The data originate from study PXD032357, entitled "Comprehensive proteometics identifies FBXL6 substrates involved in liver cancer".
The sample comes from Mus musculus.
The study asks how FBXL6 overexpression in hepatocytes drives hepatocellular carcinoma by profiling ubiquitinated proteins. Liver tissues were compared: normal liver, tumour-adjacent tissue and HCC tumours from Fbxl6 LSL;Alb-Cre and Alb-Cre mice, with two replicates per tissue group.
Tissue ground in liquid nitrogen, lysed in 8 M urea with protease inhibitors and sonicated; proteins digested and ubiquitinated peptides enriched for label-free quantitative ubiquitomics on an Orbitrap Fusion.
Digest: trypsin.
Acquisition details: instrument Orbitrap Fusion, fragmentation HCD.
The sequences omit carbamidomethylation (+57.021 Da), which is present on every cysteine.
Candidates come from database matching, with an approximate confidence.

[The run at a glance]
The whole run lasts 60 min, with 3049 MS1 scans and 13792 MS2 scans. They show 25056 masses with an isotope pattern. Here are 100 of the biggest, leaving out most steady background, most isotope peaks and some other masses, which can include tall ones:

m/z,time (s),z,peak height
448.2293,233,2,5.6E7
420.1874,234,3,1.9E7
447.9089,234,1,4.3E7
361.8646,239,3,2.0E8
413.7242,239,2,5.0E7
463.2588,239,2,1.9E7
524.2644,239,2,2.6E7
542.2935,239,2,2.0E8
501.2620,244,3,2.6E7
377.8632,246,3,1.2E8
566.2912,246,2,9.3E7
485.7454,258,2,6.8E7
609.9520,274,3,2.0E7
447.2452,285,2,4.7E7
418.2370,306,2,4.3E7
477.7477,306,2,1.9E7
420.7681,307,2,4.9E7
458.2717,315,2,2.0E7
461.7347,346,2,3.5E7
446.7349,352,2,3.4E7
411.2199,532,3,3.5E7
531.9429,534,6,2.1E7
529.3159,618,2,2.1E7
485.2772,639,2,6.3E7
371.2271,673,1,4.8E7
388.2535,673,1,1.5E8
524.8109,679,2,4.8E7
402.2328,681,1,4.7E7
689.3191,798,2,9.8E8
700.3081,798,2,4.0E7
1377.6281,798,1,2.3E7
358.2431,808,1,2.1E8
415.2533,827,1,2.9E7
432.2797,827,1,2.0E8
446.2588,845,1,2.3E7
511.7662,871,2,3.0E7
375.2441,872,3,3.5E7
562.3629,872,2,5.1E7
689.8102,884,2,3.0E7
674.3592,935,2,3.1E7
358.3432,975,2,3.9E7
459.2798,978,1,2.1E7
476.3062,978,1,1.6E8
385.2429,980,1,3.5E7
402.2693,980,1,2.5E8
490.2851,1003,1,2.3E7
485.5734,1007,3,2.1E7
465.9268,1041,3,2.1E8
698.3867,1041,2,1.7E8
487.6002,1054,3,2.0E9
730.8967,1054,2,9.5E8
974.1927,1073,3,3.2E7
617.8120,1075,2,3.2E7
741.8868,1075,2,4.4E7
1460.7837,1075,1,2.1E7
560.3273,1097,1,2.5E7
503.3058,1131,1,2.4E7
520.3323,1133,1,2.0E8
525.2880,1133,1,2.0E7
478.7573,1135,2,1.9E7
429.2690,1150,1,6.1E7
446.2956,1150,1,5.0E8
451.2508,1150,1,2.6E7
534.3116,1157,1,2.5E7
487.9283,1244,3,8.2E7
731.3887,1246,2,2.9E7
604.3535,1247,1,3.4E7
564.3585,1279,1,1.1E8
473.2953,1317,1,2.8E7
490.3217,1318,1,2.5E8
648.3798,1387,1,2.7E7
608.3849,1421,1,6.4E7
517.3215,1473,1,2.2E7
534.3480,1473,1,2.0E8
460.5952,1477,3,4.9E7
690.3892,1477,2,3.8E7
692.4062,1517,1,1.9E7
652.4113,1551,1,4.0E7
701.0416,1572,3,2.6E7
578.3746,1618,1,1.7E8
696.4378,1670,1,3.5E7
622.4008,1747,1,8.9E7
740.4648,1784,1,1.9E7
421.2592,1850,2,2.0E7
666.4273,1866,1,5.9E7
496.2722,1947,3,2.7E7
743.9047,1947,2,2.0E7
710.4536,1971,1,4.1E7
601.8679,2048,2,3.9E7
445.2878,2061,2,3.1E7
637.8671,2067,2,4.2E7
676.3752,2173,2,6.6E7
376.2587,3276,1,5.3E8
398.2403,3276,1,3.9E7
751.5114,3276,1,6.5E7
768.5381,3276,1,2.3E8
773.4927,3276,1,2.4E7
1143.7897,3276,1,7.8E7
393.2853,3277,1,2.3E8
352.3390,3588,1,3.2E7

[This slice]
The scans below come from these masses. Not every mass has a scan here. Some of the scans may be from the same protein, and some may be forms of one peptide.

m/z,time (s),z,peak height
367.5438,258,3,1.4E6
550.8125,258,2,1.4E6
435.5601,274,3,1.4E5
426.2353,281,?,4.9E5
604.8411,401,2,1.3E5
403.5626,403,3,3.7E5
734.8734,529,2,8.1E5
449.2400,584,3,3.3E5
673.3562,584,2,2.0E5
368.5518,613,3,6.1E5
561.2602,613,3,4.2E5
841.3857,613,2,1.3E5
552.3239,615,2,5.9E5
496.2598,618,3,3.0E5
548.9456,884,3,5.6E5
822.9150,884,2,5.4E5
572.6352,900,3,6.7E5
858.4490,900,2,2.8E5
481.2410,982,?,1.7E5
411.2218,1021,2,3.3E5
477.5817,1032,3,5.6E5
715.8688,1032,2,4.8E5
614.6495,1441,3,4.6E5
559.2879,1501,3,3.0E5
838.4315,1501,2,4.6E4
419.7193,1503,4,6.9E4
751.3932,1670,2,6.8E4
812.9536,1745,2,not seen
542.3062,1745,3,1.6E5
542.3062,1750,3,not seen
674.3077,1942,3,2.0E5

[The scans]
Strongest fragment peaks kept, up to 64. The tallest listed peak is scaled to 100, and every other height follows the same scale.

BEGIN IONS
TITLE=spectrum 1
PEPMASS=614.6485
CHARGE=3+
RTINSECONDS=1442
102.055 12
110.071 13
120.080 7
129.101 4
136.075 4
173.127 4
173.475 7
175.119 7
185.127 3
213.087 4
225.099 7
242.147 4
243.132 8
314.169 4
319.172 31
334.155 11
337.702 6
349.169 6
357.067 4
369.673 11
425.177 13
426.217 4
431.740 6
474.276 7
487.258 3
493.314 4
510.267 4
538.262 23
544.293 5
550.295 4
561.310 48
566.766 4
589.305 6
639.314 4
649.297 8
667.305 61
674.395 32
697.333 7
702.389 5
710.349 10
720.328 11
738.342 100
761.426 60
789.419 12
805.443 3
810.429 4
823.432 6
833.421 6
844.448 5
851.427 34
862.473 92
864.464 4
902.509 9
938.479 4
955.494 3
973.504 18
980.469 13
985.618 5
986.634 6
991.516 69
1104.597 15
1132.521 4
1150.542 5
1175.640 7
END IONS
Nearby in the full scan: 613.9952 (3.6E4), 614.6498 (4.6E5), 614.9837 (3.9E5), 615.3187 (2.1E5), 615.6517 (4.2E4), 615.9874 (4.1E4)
Best hit: HSEALEALETSIK[GG]GSR (99%)
Labelled peaks:
  102.055 Imm-E
  110.071 Imm-H
  175.119 y1
  185.127 int(AL)
  225.099 b2
  243.132 int(LE)
  314.169 int(EAL)
  319.172 y3
  334.155 b6^2+
  337.702 y5^2+
  369.673 b7^2+
  425.177 b4
  426.217 b8^2+
  431.740 y7^2+
  487.258 y8-H2O^2+
  510.267 a5
  538.262 b5
  561.310 y4
  639.314 a6
  649.297 b6-H2O
  667.305 b6
  674.395 y5
  710.349 a7
  720.328 b7-H2O
  738.342 b7
  761.426 y6
  823.432 a8
  833.421 b8-H2O
  851.427 b8
  862.473 y7
  973.504 y8-H2O
  980.469 b9
  991.516 y8
  1104.597 y9
  1150.542 b11-H2O
  1175.640 y10

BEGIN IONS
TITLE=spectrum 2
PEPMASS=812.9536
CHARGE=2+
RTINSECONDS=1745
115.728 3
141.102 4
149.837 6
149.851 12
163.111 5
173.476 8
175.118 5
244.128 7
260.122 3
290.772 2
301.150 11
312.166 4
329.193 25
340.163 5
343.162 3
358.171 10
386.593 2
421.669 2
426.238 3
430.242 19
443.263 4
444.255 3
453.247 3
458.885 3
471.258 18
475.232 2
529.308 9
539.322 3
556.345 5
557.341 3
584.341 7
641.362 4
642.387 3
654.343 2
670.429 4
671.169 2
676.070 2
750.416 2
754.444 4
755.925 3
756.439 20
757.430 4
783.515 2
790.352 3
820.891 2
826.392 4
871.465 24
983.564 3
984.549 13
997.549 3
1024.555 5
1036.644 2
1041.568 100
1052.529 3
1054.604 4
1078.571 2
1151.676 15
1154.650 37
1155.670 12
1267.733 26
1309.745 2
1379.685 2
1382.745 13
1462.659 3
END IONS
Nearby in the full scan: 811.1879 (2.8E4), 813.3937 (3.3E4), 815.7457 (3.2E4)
Best hit: K[GG]DLIGIDNLVTPGR (99%)
Labelled peaks:
  175.118 y1
  312.166 y3-NH3
  329.193 y3
  340.163 b2-H2O
  343.162 int(IDN)
  358.171 b2
  426.238 b7-H2O^2+
  430.242 y4
  443.263 a3
  453.247 b3-H2O
  471.258 b3
  529.308 y5
  556.345 a4
  584.341 b4
  641.362 b5
  642.387 y6
  754.444 b6
  756.439 y7
  871.465 y8
  984.549 y9
  1024.555 y10-NH3
  1041.568 y10
  1154.650 y11
  1267.733 y12
  1382.745 y13

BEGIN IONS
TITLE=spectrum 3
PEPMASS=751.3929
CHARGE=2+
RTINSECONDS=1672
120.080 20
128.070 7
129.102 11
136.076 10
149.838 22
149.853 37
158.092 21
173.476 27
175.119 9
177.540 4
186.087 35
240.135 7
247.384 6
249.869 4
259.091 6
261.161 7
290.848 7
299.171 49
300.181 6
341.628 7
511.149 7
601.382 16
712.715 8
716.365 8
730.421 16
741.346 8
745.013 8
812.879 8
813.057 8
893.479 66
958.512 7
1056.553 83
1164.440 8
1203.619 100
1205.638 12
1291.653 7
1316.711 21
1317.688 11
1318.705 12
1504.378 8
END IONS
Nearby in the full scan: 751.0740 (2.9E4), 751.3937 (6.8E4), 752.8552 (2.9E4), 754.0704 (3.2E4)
Best hit: NALFYYEK[GG]ALR (99%)
Labelled peaks:
  120.080 Imm-F
  136.076 Imm-Y
  158.092 a2
  175.119 y1
  186.087 b2
  261.161 int(LF)
  299.171 b3
  601.382 y4
  730.421 y5
  893.479 y6
  1056.553 y7
  1203.619 y8
  1316.711 y9

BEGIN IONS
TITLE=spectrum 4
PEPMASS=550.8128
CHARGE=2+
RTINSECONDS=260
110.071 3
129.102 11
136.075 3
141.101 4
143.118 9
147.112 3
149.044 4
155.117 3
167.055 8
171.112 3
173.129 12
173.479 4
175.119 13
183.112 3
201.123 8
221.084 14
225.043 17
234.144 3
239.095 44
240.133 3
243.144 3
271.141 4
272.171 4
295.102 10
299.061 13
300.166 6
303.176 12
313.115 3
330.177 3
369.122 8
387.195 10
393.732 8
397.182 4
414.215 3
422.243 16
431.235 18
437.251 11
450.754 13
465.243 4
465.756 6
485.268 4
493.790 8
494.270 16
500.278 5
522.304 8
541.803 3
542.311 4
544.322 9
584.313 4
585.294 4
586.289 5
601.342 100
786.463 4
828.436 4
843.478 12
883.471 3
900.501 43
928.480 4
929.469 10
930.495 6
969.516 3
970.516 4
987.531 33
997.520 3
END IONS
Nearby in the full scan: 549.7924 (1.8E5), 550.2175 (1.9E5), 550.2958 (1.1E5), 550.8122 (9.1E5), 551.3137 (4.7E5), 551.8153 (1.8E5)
Best hit: LSGK[GG]GLQQR (99%)
Labelled peaks:
  143.118 int(GL-CO)
  171.112 int(GL)
  173.129 a2
  175.119 y1
  183.112 b2-H2O
  201.123 b2
  240.133 b3-H2O
  272.171 int(GK[GG]-CO)
  300.166 int(GK[GG])
  303.176 y2
  387.195 int(SGK[GG])
  422.243 y6^2+
  431.235 y3
  450.754 y7^2+
  485.268 y8-H2O^2+
  494.270 y8^2+
  500.278 b4
  541.803 precursor-H2O^2+
  544.322 y4
  584.313 y5-NH3
  601.342 y5
  843.478 y6
  883.471 y7-NH3
  900.501 y7
  969.516 y8-H2O
  987.531 y8

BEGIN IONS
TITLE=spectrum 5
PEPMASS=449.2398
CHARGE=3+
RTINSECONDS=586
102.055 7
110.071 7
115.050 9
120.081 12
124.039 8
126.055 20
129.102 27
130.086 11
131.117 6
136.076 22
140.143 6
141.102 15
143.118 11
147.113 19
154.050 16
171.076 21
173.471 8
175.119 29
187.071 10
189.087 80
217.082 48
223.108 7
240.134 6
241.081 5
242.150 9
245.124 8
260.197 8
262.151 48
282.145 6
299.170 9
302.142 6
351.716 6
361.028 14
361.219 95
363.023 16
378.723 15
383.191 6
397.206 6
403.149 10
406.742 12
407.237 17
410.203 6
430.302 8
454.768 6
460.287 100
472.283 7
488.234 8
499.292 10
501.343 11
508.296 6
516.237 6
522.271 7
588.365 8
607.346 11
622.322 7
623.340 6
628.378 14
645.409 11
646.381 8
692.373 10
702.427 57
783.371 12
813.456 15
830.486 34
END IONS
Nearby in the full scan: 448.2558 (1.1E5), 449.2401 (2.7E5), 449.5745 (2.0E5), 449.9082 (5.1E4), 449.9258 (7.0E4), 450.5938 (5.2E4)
Best hit: SEEGLQK[GG]VVSR (99%)
Labelled peaks:
  102.055 Imm-E
  175.119 y1
  187.071 int(EG)
  189.087 a2
  217.082 b2
  242.150 int(LQ)
  245.124 y2-NH3
  262.151 y2
  299.170 int(GLQ)
  351.716 y5^2+
  361.219 y3
  403.149 b4
  406.742 y6-H2O^2+
  407.237 y6-NH3^2+
  460.287 y4
  472.283 y7^2+
  702.427 y5
  813.456 y6-NH3
  830.486 y6

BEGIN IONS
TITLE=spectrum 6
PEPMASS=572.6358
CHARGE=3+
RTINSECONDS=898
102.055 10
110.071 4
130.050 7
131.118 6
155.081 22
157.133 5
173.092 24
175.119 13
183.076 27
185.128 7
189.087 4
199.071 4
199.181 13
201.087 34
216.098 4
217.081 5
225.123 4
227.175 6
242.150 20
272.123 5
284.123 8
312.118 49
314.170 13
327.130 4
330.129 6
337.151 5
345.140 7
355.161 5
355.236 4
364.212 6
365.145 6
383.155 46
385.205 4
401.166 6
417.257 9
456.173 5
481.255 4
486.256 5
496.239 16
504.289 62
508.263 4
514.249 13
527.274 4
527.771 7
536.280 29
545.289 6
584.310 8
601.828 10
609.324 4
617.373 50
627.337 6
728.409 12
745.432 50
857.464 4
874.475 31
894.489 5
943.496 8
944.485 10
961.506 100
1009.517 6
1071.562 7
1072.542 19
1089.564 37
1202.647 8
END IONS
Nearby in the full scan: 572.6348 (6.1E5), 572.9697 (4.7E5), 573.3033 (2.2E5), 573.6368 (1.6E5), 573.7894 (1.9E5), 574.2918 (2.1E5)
Best hit: EAEALIQSEQLSK[GG]R (99%)
Labelled peaks:
  102.055 a1
  157.133 int(AL-CO)
  173.092 a2
  175.119 y1
  183.076 b2-H2O
  185.128 int(AL)
  189.087 int(SE-CO)
  199.071 int(SE-H2O)
  199.181 int(LI-CO)
  201.087 b2
  216.098 int(QS)
  217.081 int(SE)
  227.175 int(LI)
  242.150 int(IQ)
  272.123 int(AEA)
  312.118 b3-H2O
  314.170 int(EAL)
  327.130 int(QSE-H2O)
  330.129 b3
  345.140 int(QSE)
  355.236 int(LIQ)
  364.212 y5-H2O^2+
  383.155 b4-H2O
  385.205 int(AEAL)
  401.166 b4
  417.257 y2
  481.255 y7^2+
  486.256 a5
  496.239 b5-H2O
  504.289 y3
  514.249 b5
  536.280 y8-H2O^2+
  545.289 y8^2+
  601.828 y9^2+
  609.324 b6-H2O
  617.373 y4
  627.337 b6
  728.409 y5-NH3
  745.432 y5
  874.475 y6
  943.496 y7-H2O
  944.485 y7-NH3
  961.506 y7
  1071.562 y8-H2O
  1072.542 y8-NH3
  1089.564 y8
  1202.647 y9

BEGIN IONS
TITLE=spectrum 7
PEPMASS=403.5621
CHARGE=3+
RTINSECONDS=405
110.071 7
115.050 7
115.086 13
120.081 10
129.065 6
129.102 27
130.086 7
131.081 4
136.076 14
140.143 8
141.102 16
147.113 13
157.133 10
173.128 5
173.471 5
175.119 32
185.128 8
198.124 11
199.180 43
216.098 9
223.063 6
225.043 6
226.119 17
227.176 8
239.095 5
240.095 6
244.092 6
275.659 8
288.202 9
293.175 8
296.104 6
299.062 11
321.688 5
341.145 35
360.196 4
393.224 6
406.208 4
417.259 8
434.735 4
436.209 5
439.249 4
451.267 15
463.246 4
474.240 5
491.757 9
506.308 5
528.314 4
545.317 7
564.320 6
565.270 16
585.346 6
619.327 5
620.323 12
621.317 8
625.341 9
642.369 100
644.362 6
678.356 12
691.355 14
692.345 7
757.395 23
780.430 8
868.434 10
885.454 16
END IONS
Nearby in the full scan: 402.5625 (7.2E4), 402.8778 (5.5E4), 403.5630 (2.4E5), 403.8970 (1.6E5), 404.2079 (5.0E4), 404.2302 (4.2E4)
Best hit: LLPQDPQK[GG]R (99%)
Labelled peaks:
  175.119 y1
  199.180 a2
  227.176 b2
  321.688 y4^2+
  341.145 int(PQD)
  417.259 y2
  491.757 y7^2+
  545.317 y3
  625.341 y4-NH3
  642.369 y4
  757.395 y5
  868.434 y6-NH3
  885.454 y6

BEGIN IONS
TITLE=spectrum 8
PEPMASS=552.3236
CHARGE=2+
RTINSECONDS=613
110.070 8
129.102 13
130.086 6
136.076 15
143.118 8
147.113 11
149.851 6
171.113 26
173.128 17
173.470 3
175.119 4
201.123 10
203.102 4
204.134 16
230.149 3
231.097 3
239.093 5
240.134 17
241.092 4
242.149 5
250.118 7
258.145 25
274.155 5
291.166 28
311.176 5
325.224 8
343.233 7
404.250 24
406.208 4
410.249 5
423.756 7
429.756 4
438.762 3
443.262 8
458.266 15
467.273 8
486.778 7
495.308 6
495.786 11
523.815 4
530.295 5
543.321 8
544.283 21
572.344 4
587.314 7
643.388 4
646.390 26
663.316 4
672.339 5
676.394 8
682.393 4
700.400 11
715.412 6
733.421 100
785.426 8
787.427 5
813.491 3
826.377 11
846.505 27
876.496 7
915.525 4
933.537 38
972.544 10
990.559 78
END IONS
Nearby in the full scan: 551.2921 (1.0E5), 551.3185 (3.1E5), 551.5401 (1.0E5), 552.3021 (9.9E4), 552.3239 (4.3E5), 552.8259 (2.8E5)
Best hit: LGSLSK[GG]LSGK (99%)
Labelled peaks:
  129.102 y1-H2O
  130.086 y1-NH3
  143.118 a2
  147.113 y1
  171.113 b2
  173.128 int(SL-CO)
  201.123 int(SL)
  204.134 y2
  230.149 a3
  240.134 b3-H2O
  258.145 b3
  291.166 y3
  404.250 y4
  423.756 y7^2+
  443.262 int(LSK[GG])
  458.266 b5
  467.273 y8^2+
  486.778 y9-H2O^2+
  495.786 y9^2+
  530.295 int(SLSK[GG])
  543.321 precursor-H2O^2+
  646.390 y5
  682.393 b6-H2O
  700.400 b6
  715.412 y6-H2O
  733.421 y6
  813.491 b7
  846.505 y7
  915.525 y8-H2O
  933.537 y8
  972.544 y9-H2O
  990.559 y9

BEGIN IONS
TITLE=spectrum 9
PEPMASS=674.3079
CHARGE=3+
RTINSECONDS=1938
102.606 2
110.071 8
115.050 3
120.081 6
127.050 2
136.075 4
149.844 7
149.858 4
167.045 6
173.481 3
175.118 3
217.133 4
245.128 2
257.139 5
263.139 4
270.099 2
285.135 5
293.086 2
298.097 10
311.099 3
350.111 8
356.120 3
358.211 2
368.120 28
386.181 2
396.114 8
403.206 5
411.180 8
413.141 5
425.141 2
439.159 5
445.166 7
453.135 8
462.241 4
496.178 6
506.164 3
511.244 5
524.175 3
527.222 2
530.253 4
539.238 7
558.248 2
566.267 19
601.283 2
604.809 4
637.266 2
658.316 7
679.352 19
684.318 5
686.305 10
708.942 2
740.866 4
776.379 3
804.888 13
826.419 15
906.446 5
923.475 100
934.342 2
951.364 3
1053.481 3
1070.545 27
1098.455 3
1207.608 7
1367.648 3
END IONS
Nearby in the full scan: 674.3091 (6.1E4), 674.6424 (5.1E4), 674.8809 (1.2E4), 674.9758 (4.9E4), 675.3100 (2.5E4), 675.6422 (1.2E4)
Best hit: GGNSN[Ammonia-loss]GALCHFPFLYNNR (40%) or GGN[Ammonia-loss]SNGALCHFPFLYNNR (30%)
These differ only in where the modification sits.
Labelled peaks for the leading candidate:
  110.071 Imm-H
  115.050 b2
  120.081 Imm-F
  136.075 Imm-Y
  175.118 y1
  217.133 int(FP-CO)
  245.128 int(FP)
  257.139 int(HF-CO)
  270.099 int(CH-CO)
  285.135 int(HF)
  298.097 int(CH)
  356.120 int(GNSN[Ammonia-loss])
  358.211 int(PFL)
  386.181 y3-NH3
  396.114 b5-NH3
  403.206 y3
  411.180 int(LCH)
  413.141 b5
  445.166 int(CHF)
  453.135 b6-NH3
  462.241 y7^2+
  524.175 b7-NH3
  558.248 int(LCHF)
  566.267 y4
  637.266 b8-NH3
  679.352 y5
  684.318 y10^2+
  740.866 y11^2+
  776.379 y12^2+
  804.888 y13^2+
  826.419 y6
  906.446 y7-NH3
  923.475 y7
  934.342 b10-NH3
  951.364 b10
  1070.545 y8
  1098.455 b11
  1207.608 y9
  1367.648 y10

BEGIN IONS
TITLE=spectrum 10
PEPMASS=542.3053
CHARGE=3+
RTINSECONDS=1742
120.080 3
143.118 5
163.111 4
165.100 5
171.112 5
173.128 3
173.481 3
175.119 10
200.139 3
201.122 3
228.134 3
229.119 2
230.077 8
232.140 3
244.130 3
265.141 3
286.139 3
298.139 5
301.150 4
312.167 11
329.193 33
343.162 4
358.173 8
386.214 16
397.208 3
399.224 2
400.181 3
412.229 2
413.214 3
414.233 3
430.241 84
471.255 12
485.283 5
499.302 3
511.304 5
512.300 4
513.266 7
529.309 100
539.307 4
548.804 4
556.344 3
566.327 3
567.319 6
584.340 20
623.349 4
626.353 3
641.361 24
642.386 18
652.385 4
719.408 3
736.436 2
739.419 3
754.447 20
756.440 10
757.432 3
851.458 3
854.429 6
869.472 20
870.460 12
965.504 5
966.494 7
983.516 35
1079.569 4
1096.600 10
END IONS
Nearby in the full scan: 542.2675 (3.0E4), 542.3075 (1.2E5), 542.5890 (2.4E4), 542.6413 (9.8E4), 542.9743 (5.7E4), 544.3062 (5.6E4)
Same neutral mass as scan 2, in a different charge state and at about the same time. The peaks in common include scan 2's b4, b5, b6, y1, y3, y4, y5 and y7.
Best hit: K[GG]DLIGIDNLVTPGR (99%)
Labelled peaks:
  143.118 int(IG-CO)
  165.100 y3^2+
  171.112 int(IG)
  173.128 int(VT-CO)
  175.119 y1
  200.139 int(NL-CO)
  201.122 int(VT)
  228.134 int(NL)
  229.119 int(DL)
  230.077 int(DN)
  232.140 y2
  286.139 int(GID)
  312.167 y3-NH3
  329.193 y3
  343.162 int(IDN)
  358.173 b2
  399.224 int(DLIG)
  400.181 int(GIDN)
  412.229 y4-H2O
  413.214 y4-NH3
  430.241 y4
  471.255 b3
  511.304 y5-H2O
  529.309 y5
  548.804 b9^2+
  556.344 a4
  566.327 b4-H2O
  567.319 b4-NH3
  584.340 b4
  623.349 b5-H2O
  641.361 b5
  736.436 b6-H2O
  754.447 b6
  756.440 y7
  851.458 b7-H2O
  854.429 y8-NH3
  869.472 b7
  965.504 b8-H2O
  966.494 b8-NH3
  983.516 b8
  1079.569 b9-NH3
  1096.600 b9

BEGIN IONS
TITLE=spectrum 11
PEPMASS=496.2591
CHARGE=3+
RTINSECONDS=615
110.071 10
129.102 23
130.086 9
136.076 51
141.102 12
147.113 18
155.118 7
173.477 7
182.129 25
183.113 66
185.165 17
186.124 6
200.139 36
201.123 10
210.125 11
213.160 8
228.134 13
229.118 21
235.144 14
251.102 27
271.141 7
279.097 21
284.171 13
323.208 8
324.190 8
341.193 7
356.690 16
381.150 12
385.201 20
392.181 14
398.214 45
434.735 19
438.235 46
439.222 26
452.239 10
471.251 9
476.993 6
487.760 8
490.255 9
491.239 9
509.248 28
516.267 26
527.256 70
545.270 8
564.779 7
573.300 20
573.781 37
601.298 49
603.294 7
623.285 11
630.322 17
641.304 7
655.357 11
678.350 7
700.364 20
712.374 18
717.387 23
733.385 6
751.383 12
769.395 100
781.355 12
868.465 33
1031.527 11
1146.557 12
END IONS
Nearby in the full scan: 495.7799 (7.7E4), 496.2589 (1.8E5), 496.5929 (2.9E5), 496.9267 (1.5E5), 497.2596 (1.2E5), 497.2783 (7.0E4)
Best hit: QVLDYVK[GG]EGGHK (99%)
Labelled peaks:
  110.071 Imm-H
  129.102 y1-H2O
  130.086 y1-NH3
  136.076 Imm-Y
  147.113 y1
  185.165 int(VL-CO)
  200.139 a2
  201.123 int(LD-CO)
  210.125 b2-H2O
  213.160 int(VL)
  228.134 b2
  229.118 int(LD)
  251.102 int(DY-CO)
  279.097 int(DY)
  284.171 y2
  323.208 b3-H2O
  324.190 b3-NH3
  341.193 y3
  381.150 int(EGGH)
  385.201 y6^2+
  392.181 int(LDY)
  398.214 y4
  434.735 y7^2+
  438.235 b4-H2O
  439.222 b4-NH3
  490.255 precursor-H2O^3+
  509.248 y5-H2O
  516.267 y8^2+
  527.256 y5
  573.781 y9^2+
  601.298 b5-H2O
  630.322 y10^2+
  700.364 b6-H2O
  751.383 y6-H2O
  769.395 y6
  868.465 y7
  1031.527 y8

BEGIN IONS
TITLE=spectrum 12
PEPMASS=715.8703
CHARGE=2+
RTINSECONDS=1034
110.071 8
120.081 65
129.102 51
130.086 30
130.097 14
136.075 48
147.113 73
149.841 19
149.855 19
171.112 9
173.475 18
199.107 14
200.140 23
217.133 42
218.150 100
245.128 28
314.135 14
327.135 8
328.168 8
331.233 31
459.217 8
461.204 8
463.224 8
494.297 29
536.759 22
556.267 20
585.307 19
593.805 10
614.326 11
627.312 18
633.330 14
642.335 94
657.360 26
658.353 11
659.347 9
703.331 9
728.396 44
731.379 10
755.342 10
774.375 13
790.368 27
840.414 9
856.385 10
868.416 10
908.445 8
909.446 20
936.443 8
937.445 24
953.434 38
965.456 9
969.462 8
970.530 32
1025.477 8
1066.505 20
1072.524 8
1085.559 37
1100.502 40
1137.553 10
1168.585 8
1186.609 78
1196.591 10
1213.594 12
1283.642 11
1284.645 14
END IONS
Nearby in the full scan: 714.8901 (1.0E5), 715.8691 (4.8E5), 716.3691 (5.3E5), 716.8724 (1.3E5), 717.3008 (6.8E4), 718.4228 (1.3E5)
Best hit: FPTDK[GG]AYYIAK (99%)
Labelled peaks:
  120.081 Imm-F
  129.102 y1-H2O
  130.086 y1-NH3
  136.075 Imm-Y
  147.113 y1
  171.112 int(PT-CO)
  199.107 int(PT)
  200.140 y2-H2O
  217.133 a2
  218.150 y2
  245.128 b2
  314.135 int(PTD)
  327.135 int(YY)
  328.168 b3-H2O
  331.233 y3
  459.217 int(TDK[GG])
  461.204 b4
  494.297 y4
  593.805 y9^2+
  627.312 int(PTDK[GG]A)
  633.330 y10-H2O^2+
  642.335 y10^2+
  657.360 y5
  703.331 b5
  728.396 y6
  774.375 b6
  790.368 int(PTDK[GG]AY)
  909.446 a7
  937.445 b7
  970.530 y7
  1085.559 y8
  1100.502 b8
  1168.585 y9-H2O
  1186.609 y9
  1213.594 b9

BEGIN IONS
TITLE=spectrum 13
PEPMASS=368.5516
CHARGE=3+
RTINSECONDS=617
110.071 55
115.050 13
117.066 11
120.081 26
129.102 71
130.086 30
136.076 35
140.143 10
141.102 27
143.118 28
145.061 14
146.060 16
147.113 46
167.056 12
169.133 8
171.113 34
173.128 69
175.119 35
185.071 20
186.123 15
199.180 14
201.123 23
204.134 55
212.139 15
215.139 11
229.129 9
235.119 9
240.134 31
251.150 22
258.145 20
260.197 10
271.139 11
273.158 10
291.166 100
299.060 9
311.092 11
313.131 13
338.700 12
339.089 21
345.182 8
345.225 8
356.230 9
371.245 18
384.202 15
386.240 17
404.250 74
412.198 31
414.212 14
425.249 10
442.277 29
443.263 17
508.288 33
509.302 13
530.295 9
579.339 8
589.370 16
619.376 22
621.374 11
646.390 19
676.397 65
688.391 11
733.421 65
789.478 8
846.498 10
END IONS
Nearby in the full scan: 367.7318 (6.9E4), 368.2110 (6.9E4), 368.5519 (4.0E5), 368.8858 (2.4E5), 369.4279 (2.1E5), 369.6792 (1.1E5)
The same neutral mass as scan 8, at another charge and at about the same time. Shared peaks include that scan's b3, y1, y2, y3, y4, y5, y6 and y7.
Best hit: LGSLSK[GG]LSGK (99%)
Labelled peaks:
  129.102 y1-H2O
  130.086 y1-NH3
  143.118 a2
  147.113 y1
  171.113 b2
  186.123 y2-H2O
  204.134 y2
  240.134 b3-H2O
  258.145 b3
  273.158 y3-H2O
  291.166 y3
  386.240 y4-H2O
  404.250 y4
  425.249 int(LSK[GG]-H2O)
  443.263 int(LSK[GG])
  530.295 int(SLSK[GG])
  646.390 y5
  733.421 y6
  846.498 y7

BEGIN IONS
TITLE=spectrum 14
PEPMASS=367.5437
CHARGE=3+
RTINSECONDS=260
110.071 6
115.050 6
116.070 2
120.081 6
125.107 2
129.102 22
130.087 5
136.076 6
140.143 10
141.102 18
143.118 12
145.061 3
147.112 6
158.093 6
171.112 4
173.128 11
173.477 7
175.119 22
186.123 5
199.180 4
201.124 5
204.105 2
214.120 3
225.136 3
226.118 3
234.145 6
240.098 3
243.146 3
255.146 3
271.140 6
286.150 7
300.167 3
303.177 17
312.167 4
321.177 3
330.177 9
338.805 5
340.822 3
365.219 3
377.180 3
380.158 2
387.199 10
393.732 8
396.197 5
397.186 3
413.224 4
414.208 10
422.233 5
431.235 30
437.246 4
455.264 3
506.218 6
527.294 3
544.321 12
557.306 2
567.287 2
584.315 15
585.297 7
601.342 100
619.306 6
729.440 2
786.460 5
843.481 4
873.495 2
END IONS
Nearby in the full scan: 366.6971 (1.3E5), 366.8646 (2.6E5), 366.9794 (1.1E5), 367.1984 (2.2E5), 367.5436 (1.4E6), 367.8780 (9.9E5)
Same neutral mass as scan 4, at another charge and at about the same time. Recurring here: that scan's b2, y1, y2, y3, y4, y5 and y6.
Best hit: LSGK[GG]GLQQR (99%)
Labelled peaks:
  143.118 int(GL-CO)
  145.061 int(SG)
  158.093 y1-NH3
  171.112 int(GL)
  173.128 a2
  175.119 y1
  201.124 b2
  286.150 y2-NH3
  300.167 int(GK[GG])
  303.177 y2
  387.199 int(SGK[GG])
  413.224 y3-H2O
  414.208 y3-NH3
  431.235 y3
  527.294 y4-NH3
  544.321 y4
  557.306 b5
  584.315 y5-NH3
  601.342 y5
  843.481 y6

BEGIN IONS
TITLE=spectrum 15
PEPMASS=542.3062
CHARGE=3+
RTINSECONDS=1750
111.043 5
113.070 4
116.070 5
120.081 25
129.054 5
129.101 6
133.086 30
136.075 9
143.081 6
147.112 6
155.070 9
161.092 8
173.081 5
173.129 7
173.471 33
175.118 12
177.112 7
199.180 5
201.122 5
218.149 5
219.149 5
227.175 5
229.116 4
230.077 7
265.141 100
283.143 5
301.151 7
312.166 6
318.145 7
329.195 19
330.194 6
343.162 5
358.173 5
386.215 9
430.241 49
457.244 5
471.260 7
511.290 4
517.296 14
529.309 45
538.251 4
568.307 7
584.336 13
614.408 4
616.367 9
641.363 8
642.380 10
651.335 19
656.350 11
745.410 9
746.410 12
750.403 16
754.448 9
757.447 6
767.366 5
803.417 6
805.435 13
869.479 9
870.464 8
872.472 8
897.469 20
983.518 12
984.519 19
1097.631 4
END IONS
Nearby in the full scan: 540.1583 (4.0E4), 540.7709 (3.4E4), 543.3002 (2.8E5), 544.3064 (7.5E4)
Same precursor as scan 10 and at about the same time. The peaks in common include scan 10's b5, b6, b7, b8, y1, y3, y4 and y5.
Best hit: K[GG]DLIGIDNLVTPGR (99%)
Labelled peaks:
  175.118 y1
  312.166 y3-NH3
  329.195 y3
  343.162 int(IDN)
  358.173 b2
  430.241 y4
  471.260 b3
  529.309 y5
  584.336 b4
  641.363 b5
  754.448 b6
  869.479 b7
  983.518 b8

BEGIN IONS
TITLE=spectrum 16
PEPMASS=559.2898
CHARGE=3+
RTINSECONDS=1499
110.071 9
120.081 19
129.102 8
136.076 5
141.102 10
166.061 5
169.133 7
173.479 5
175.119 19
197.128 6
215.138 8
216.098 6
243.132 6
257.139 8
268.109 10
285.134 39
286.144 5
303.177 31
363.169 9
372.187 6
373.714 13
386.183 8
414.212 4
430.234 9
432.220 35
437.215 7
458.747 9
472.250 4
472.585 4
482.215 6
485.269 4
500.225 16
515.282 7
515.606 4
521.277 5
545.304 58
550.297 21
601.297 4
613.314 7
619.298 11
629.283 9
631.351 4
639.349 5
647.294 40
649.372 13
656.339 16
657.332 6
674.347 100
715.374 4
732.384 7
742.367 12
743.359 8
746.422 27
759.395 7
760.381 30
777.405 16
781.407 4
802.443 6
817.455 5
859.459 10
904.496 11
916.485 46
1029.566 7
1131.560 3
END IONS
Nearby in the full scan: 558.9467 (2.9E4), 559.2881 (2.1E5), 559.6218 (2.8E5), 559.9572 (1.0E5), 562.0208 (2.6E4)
Best hit: FHTNFLK[GG]EIEQR (99%)
Labelled peaks:
  110.071 Imm-H
  120.081 Imm-F
  175.119 y1
  215.138 int(EI-CO)
  216.098 int(TN)
  243.132 int(EI)
  257.139 a2
  285.134 b2
  303.177 y2
  363.169 int(TNF)
  372.187 int(K[GG]E)
  386.183 b3
  414.212 y3-H2O
  432.220 y3
  458.747 y6^2+
  482.215 b4-H2O
  485.269 int(LK[GG]E)
  500.225 b4
  545.304 y4
  619.298 a5
  629.283 b5-H2O
  647.294 b5
  656.339 y5-H2O
  674.347 y5
  732.384 a6
  742.367 b6-H2O
  760.381 b6
  916.485 y6
  1029.566 y7
  1131.560 b8

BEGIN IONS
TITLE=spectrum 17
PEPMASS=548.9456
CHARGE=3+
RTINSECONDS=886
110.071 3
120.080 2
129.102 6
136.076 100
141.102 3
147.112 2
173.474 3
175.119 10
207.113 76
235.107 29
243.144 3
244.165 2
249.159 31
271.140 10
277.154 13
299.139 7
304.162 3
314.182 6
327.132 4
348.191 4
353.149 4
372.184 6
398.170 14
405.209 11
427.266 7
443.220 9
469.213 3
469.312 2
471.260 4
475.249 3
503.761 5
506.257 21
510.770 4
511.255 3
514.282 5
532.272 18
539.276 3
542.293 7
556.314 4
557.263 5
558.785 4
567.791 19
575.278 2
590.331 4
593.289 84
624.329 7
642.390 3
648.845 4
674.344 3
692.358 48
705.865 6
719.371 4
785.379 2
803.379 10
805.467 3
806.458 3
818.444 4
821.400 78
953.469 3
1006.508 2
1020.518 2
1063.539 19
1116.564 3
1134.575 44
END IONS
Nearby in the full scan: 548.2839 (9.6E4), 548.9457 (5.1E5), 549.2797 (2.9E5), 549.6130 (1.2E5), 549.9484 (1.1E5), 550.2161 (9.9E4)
Best hit: AYYIAK[GG]EVSTTER (99%)
Labelled peaks:
  136.076 Imm-Y
  175.119 y1
  207.113 a2
  235.107 b2
  249.159 int(YI-CO)
  277.154 int(YI)
  299.139 int(YY-CO)
  304.162 y2
  314.182 int(AK[GG])
  327.132 int(YY)
  348.191 int(YIA)
  398.170 b3
  405.209 y3
  427.266 int(IAK[GG])
  471.260 int(K[GG]EV)
  506.257 y4
  511.255 b4
  532.272 y8^2+
  542.293 int(AK[GG]EV)
  558.785 y9-H2O^2+
  567.791 y9^2+
  575.278 y5-H2O
  590.331 int(YIAK[GG])
  593.289 y5
  624.329 y10^2+
  674.344 y6-H2O
  692.358 y6
  705.865 y11^2+
  821.400 y7
  953.469 b7
  1063.539 y8
  1116.564 y9-H2O
  1134.575 y9

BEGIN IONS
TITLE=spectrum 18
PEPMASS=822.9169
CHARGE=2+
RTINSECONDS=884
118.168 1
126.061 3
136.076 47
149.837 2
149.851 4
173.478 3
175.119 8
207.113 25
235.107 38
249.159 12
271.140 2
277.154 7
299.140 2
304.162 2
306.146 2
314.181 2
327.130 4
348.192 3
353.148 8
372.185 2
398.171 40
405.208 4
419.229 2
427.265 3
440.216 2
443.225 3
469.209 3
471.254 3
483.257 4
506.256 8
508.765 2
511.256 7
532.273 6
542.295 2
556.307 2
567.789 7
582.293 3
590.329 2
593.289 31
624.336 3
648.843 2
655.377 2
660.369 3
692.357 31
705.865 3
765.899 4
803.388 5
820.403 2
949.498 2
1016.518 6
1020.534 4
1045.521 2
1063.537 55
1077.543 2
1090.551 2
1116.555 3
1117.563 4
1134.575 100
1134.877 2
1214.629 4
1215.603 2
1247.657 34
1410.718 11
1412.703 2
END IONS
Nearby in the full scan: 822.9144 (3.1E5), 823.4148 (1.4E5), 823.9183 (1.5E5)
The same neutral mass as scan 17, at another charge and at about the same time. Recurring here: that scan's y5, y6, y8, y8^2+, y9, y9^2+, y10^2+ and y11^2+.
Best hit: AYYIAK[GG]EVSTTER (99%)
Labelled peaks:
  136.076 Imm-Y
  175.119 y1
  207.113 a2
  235.107 b2
  249.159 int(YI-CO)
  277.154 int(YI)
  304.162 y2
  314.181 int(AK[GG])
  348.192 int(YIA)
  372.185 int(K[GG]E)
  398.171 b3
  405.208 y3
  427.265 int(IAK[GG])
  440.216 int(YYI)
  443.225 int(AK[GG]E)
  471.254 int(K[GG]EV)
  483.257 a4
  506.256 y4
  511.256 b4
  532.273 y8^2+
  542.295 int(AK[GG]EV)
  556.307 int(IAK[GG]E)
  567.789 y9^2+
  582.293 b5
  590.329 int(YIAK[GG])
  593.289 y5
  624.336 y10^2+
  692.357 y6
  705.865 y11^2+
  803.388 y7-H2O
  1045.521 y8-H2O
  1063.537 y8
  1116.555 y9-H2O
  1117.563 y9-H2O 13C
  1134.575 y9
  1247.657 y10
  1410.718 y11

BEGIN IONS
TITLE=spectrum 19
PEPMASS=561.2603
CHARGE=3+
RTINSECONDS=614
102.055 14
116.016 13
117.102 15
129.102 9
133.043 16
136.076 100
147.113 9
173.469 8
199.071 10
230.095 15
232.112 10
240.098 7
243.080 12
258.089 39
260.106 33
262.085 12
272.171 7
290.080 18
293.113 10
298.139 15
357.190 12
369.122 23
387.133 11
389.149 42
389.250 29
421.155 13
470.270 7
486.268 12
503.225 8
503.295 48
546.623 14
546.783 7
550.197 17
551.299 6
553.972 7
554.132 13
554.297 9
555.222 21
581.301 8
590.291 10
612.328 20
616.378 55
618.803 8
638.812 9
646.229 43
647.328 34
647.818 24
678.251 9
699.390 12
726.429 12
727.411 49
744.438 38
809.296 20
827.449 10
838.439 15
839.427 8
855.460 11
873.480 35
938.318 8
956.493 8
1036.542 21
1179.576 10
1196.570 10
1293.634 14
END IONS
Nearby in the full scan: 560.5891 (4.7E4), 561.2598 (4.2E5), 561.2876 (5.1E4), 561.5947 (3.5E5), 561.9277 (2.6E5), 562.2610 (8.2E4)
Best hit: VCEPCYEQLNK[GG]K (99%)
Labelled peaks:
  102.055 Imm-E
  129.102 y1-H2O
  133.043 Imm-C(cam)
  136.076 Imm-Y
  147.113 y1
  230.095 int(PC-CO)
  232.112 a2
  258.089 int(PC)
  260.106 b2
  262.085 int(CE-CO)
  290.080 int(CE)
  293.113 int(YE)
  357.190 int(NK[GG])
  369.122 int(CEP-H2O)
  387.133 int(CEP)
  389.149 b3
  389.250 y2
  421.155 int(PCY)
  470.270 int(LNK[GG])
  486.268 y3-NH3
  503.295 y3
  550.197 int(EPCY)
  616.378 y4
  638.812 y9-NH3^2+
  646.229 b5
  678.251 int(PCYEQ)
  727.411 y5-NH3
  744.438 y5
  809.296 b6
  855.460 y6-H2O
  873.480 y6
  1036.542 y7
  1196.570 y8
  1293.634 y9

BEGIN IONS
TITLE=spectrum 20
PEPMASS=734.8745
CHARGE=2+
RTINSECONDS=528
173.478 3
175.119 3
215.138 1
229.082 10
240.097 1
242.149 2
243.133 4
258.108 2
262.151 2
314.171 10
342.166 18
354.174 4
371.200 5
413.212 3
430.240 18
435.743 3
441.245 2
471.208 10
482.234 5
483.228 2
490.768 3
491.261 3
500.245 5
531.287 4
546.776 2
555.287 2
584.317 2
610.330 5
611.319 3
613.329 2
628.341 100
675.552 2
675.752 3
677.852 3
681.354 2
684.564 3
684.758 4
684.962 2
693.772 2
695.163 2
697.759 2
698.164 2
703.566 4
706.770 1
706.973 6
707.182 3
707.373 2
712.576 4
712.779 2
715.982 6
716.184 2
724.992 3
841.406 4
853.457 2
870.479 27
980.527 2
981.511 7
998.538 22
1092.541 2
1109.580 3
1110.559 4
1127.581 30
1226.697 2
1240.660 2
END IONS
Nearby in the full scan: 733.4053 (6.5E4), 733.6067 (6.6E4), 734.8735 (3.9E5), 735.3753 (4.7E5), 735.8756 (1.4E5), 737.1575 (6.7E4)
Best hit: [Acetyl]-GEIEQK[GG]PTPASR (99%)
Labelled peaks:
  175.119 y1
  215.138 int(EI-CO)
  229.082 b2
  240.097 int(EQ-H2O)
  243.133 int(EI)
  258.108 int(EQ)
  262.151 y2
  314.171 a3
  342.166 b3
  413.212 y4-NH3
  430.240 y4
  435.743 y7^2+
  441.245 int(K[GG]PT)
  471.208 b4
  482.234 int(EQK[GG]-H2O)
  490.768 y8-H2O^2+
  491.261 y8-NH3^2+
  500.245 int(EQK[GG])
  531.287 y5
  555.287 y9-H2O^2+
  610.330 y6-H2O
  611.319 y6-NH3
  613.329 int(IEQK[GG])
  628.341 y6
  841.406 b6
  853.457 y7-NH3
  870.479 y7
  980.527 y8-H2O
  981.511 y8-NH3
  998.538 y8
  1110.559 y9-NH3
  1127.581 y9
  1240.660 y10

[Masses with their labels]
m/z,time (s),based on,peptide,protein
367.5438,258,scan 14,LSGK[GG]GLQQR,Farp1
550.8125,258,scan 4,LSGK[GG]GLQQR,Farp1
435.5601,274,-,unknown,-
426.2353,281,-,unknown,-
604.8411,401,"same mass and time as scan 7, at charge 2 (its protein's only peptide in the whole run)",LLPQDPQK[GG]R,Gstz1 (rests on one peptide)
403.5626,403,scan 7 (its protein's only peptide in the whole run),LLPQDPQK[GG]R,Gstz1 (rests on one peptide)
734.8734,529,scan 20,[Acetyl]-GEIEQK[GG]PTPASR,Farp1
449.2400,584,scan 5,SEEGLQK[GG]VVSR,Hsd11b1
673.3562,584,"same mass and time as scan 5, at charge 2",SEEGLQK[GG]VVSR,Hsd11b1
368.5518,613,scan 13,LGSLSK[GG]LSGK,Farp1
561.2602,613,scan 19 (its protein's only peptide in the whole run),VCEPCYEQLNK[GG]K,Hgs (rests on one peptide)
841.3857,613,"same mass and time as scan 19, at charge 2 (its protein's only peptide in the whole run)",VCEPCYEQLNK[GG]K,Hgs (rests on one peptide)
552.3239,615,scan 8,LGSLSK[GG]LSGK,Farp1
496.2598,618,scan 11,QVLDYVK[GG]EGGHK,Farp1
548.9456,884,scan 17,AYYIAK[GG]EVSTTER,Farp1
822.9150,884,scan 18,AYYIAK[GG]EVSTTER,Farp1
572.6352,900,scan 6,EAEALIQSEQLSK[GG]R,Ifit1
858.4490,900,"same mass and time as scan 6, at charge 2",EAEALIQSEQLSK[GG]R,Ifit1
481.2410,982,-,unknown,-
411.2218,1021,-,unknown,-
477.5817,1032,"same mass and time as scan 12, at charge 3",FPTDK[GG]AYYIAK,Farp1
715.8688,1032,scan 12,FPTDK[GG]AYYIAK,Farp1
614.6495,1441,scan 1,HSEALEALETSIK[GG]GSR,Farp1
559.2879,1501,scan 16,FHTNFLK[GG]EIEQR,Farp1
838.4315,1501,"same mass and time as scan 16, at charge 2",FHTNFLK[GG]EIEQR,Farp1
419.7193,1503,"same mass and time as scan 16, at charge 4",FHTNFLK[GG]EIEQR,Farp1
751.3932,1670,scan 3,NALFYYEK[GG]ALR,Ifit1
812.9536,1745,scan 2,K[GG]DLIGIDNLVTPGR,Farp1
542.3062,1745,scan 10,K[GG]DLIGIDNLVTPGR,Farp1
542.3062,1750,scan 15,K[GG]DLIGIDNLVTPGR,Farp1
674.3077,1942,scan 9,GGNSN[Ammonia-loss]GALCHFPFLYNNR (only a guess),"Fn1, if the peptide is right"

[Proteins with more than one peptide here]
- Scans 1, 2, 4, 8, 10, 11, 12, 13, 14, 15, 16, 17, 18 and 20: 9 peptides of FERM, ARHGEF and pleckstrin domain-containing protein 1 (Farp1, F8VPU2). These scans cover residues 2-13, 346-357, 538-555, 596-607, 647-662, 748-761 and 766-780 of its 1048 residues.
- Scans 3 and 6: 2 peptides of Antiviral innate immune response effector IFIT1 (Ifit1, Q64282). These scans cover residues 77-90 and 444-454 of its 463 residues.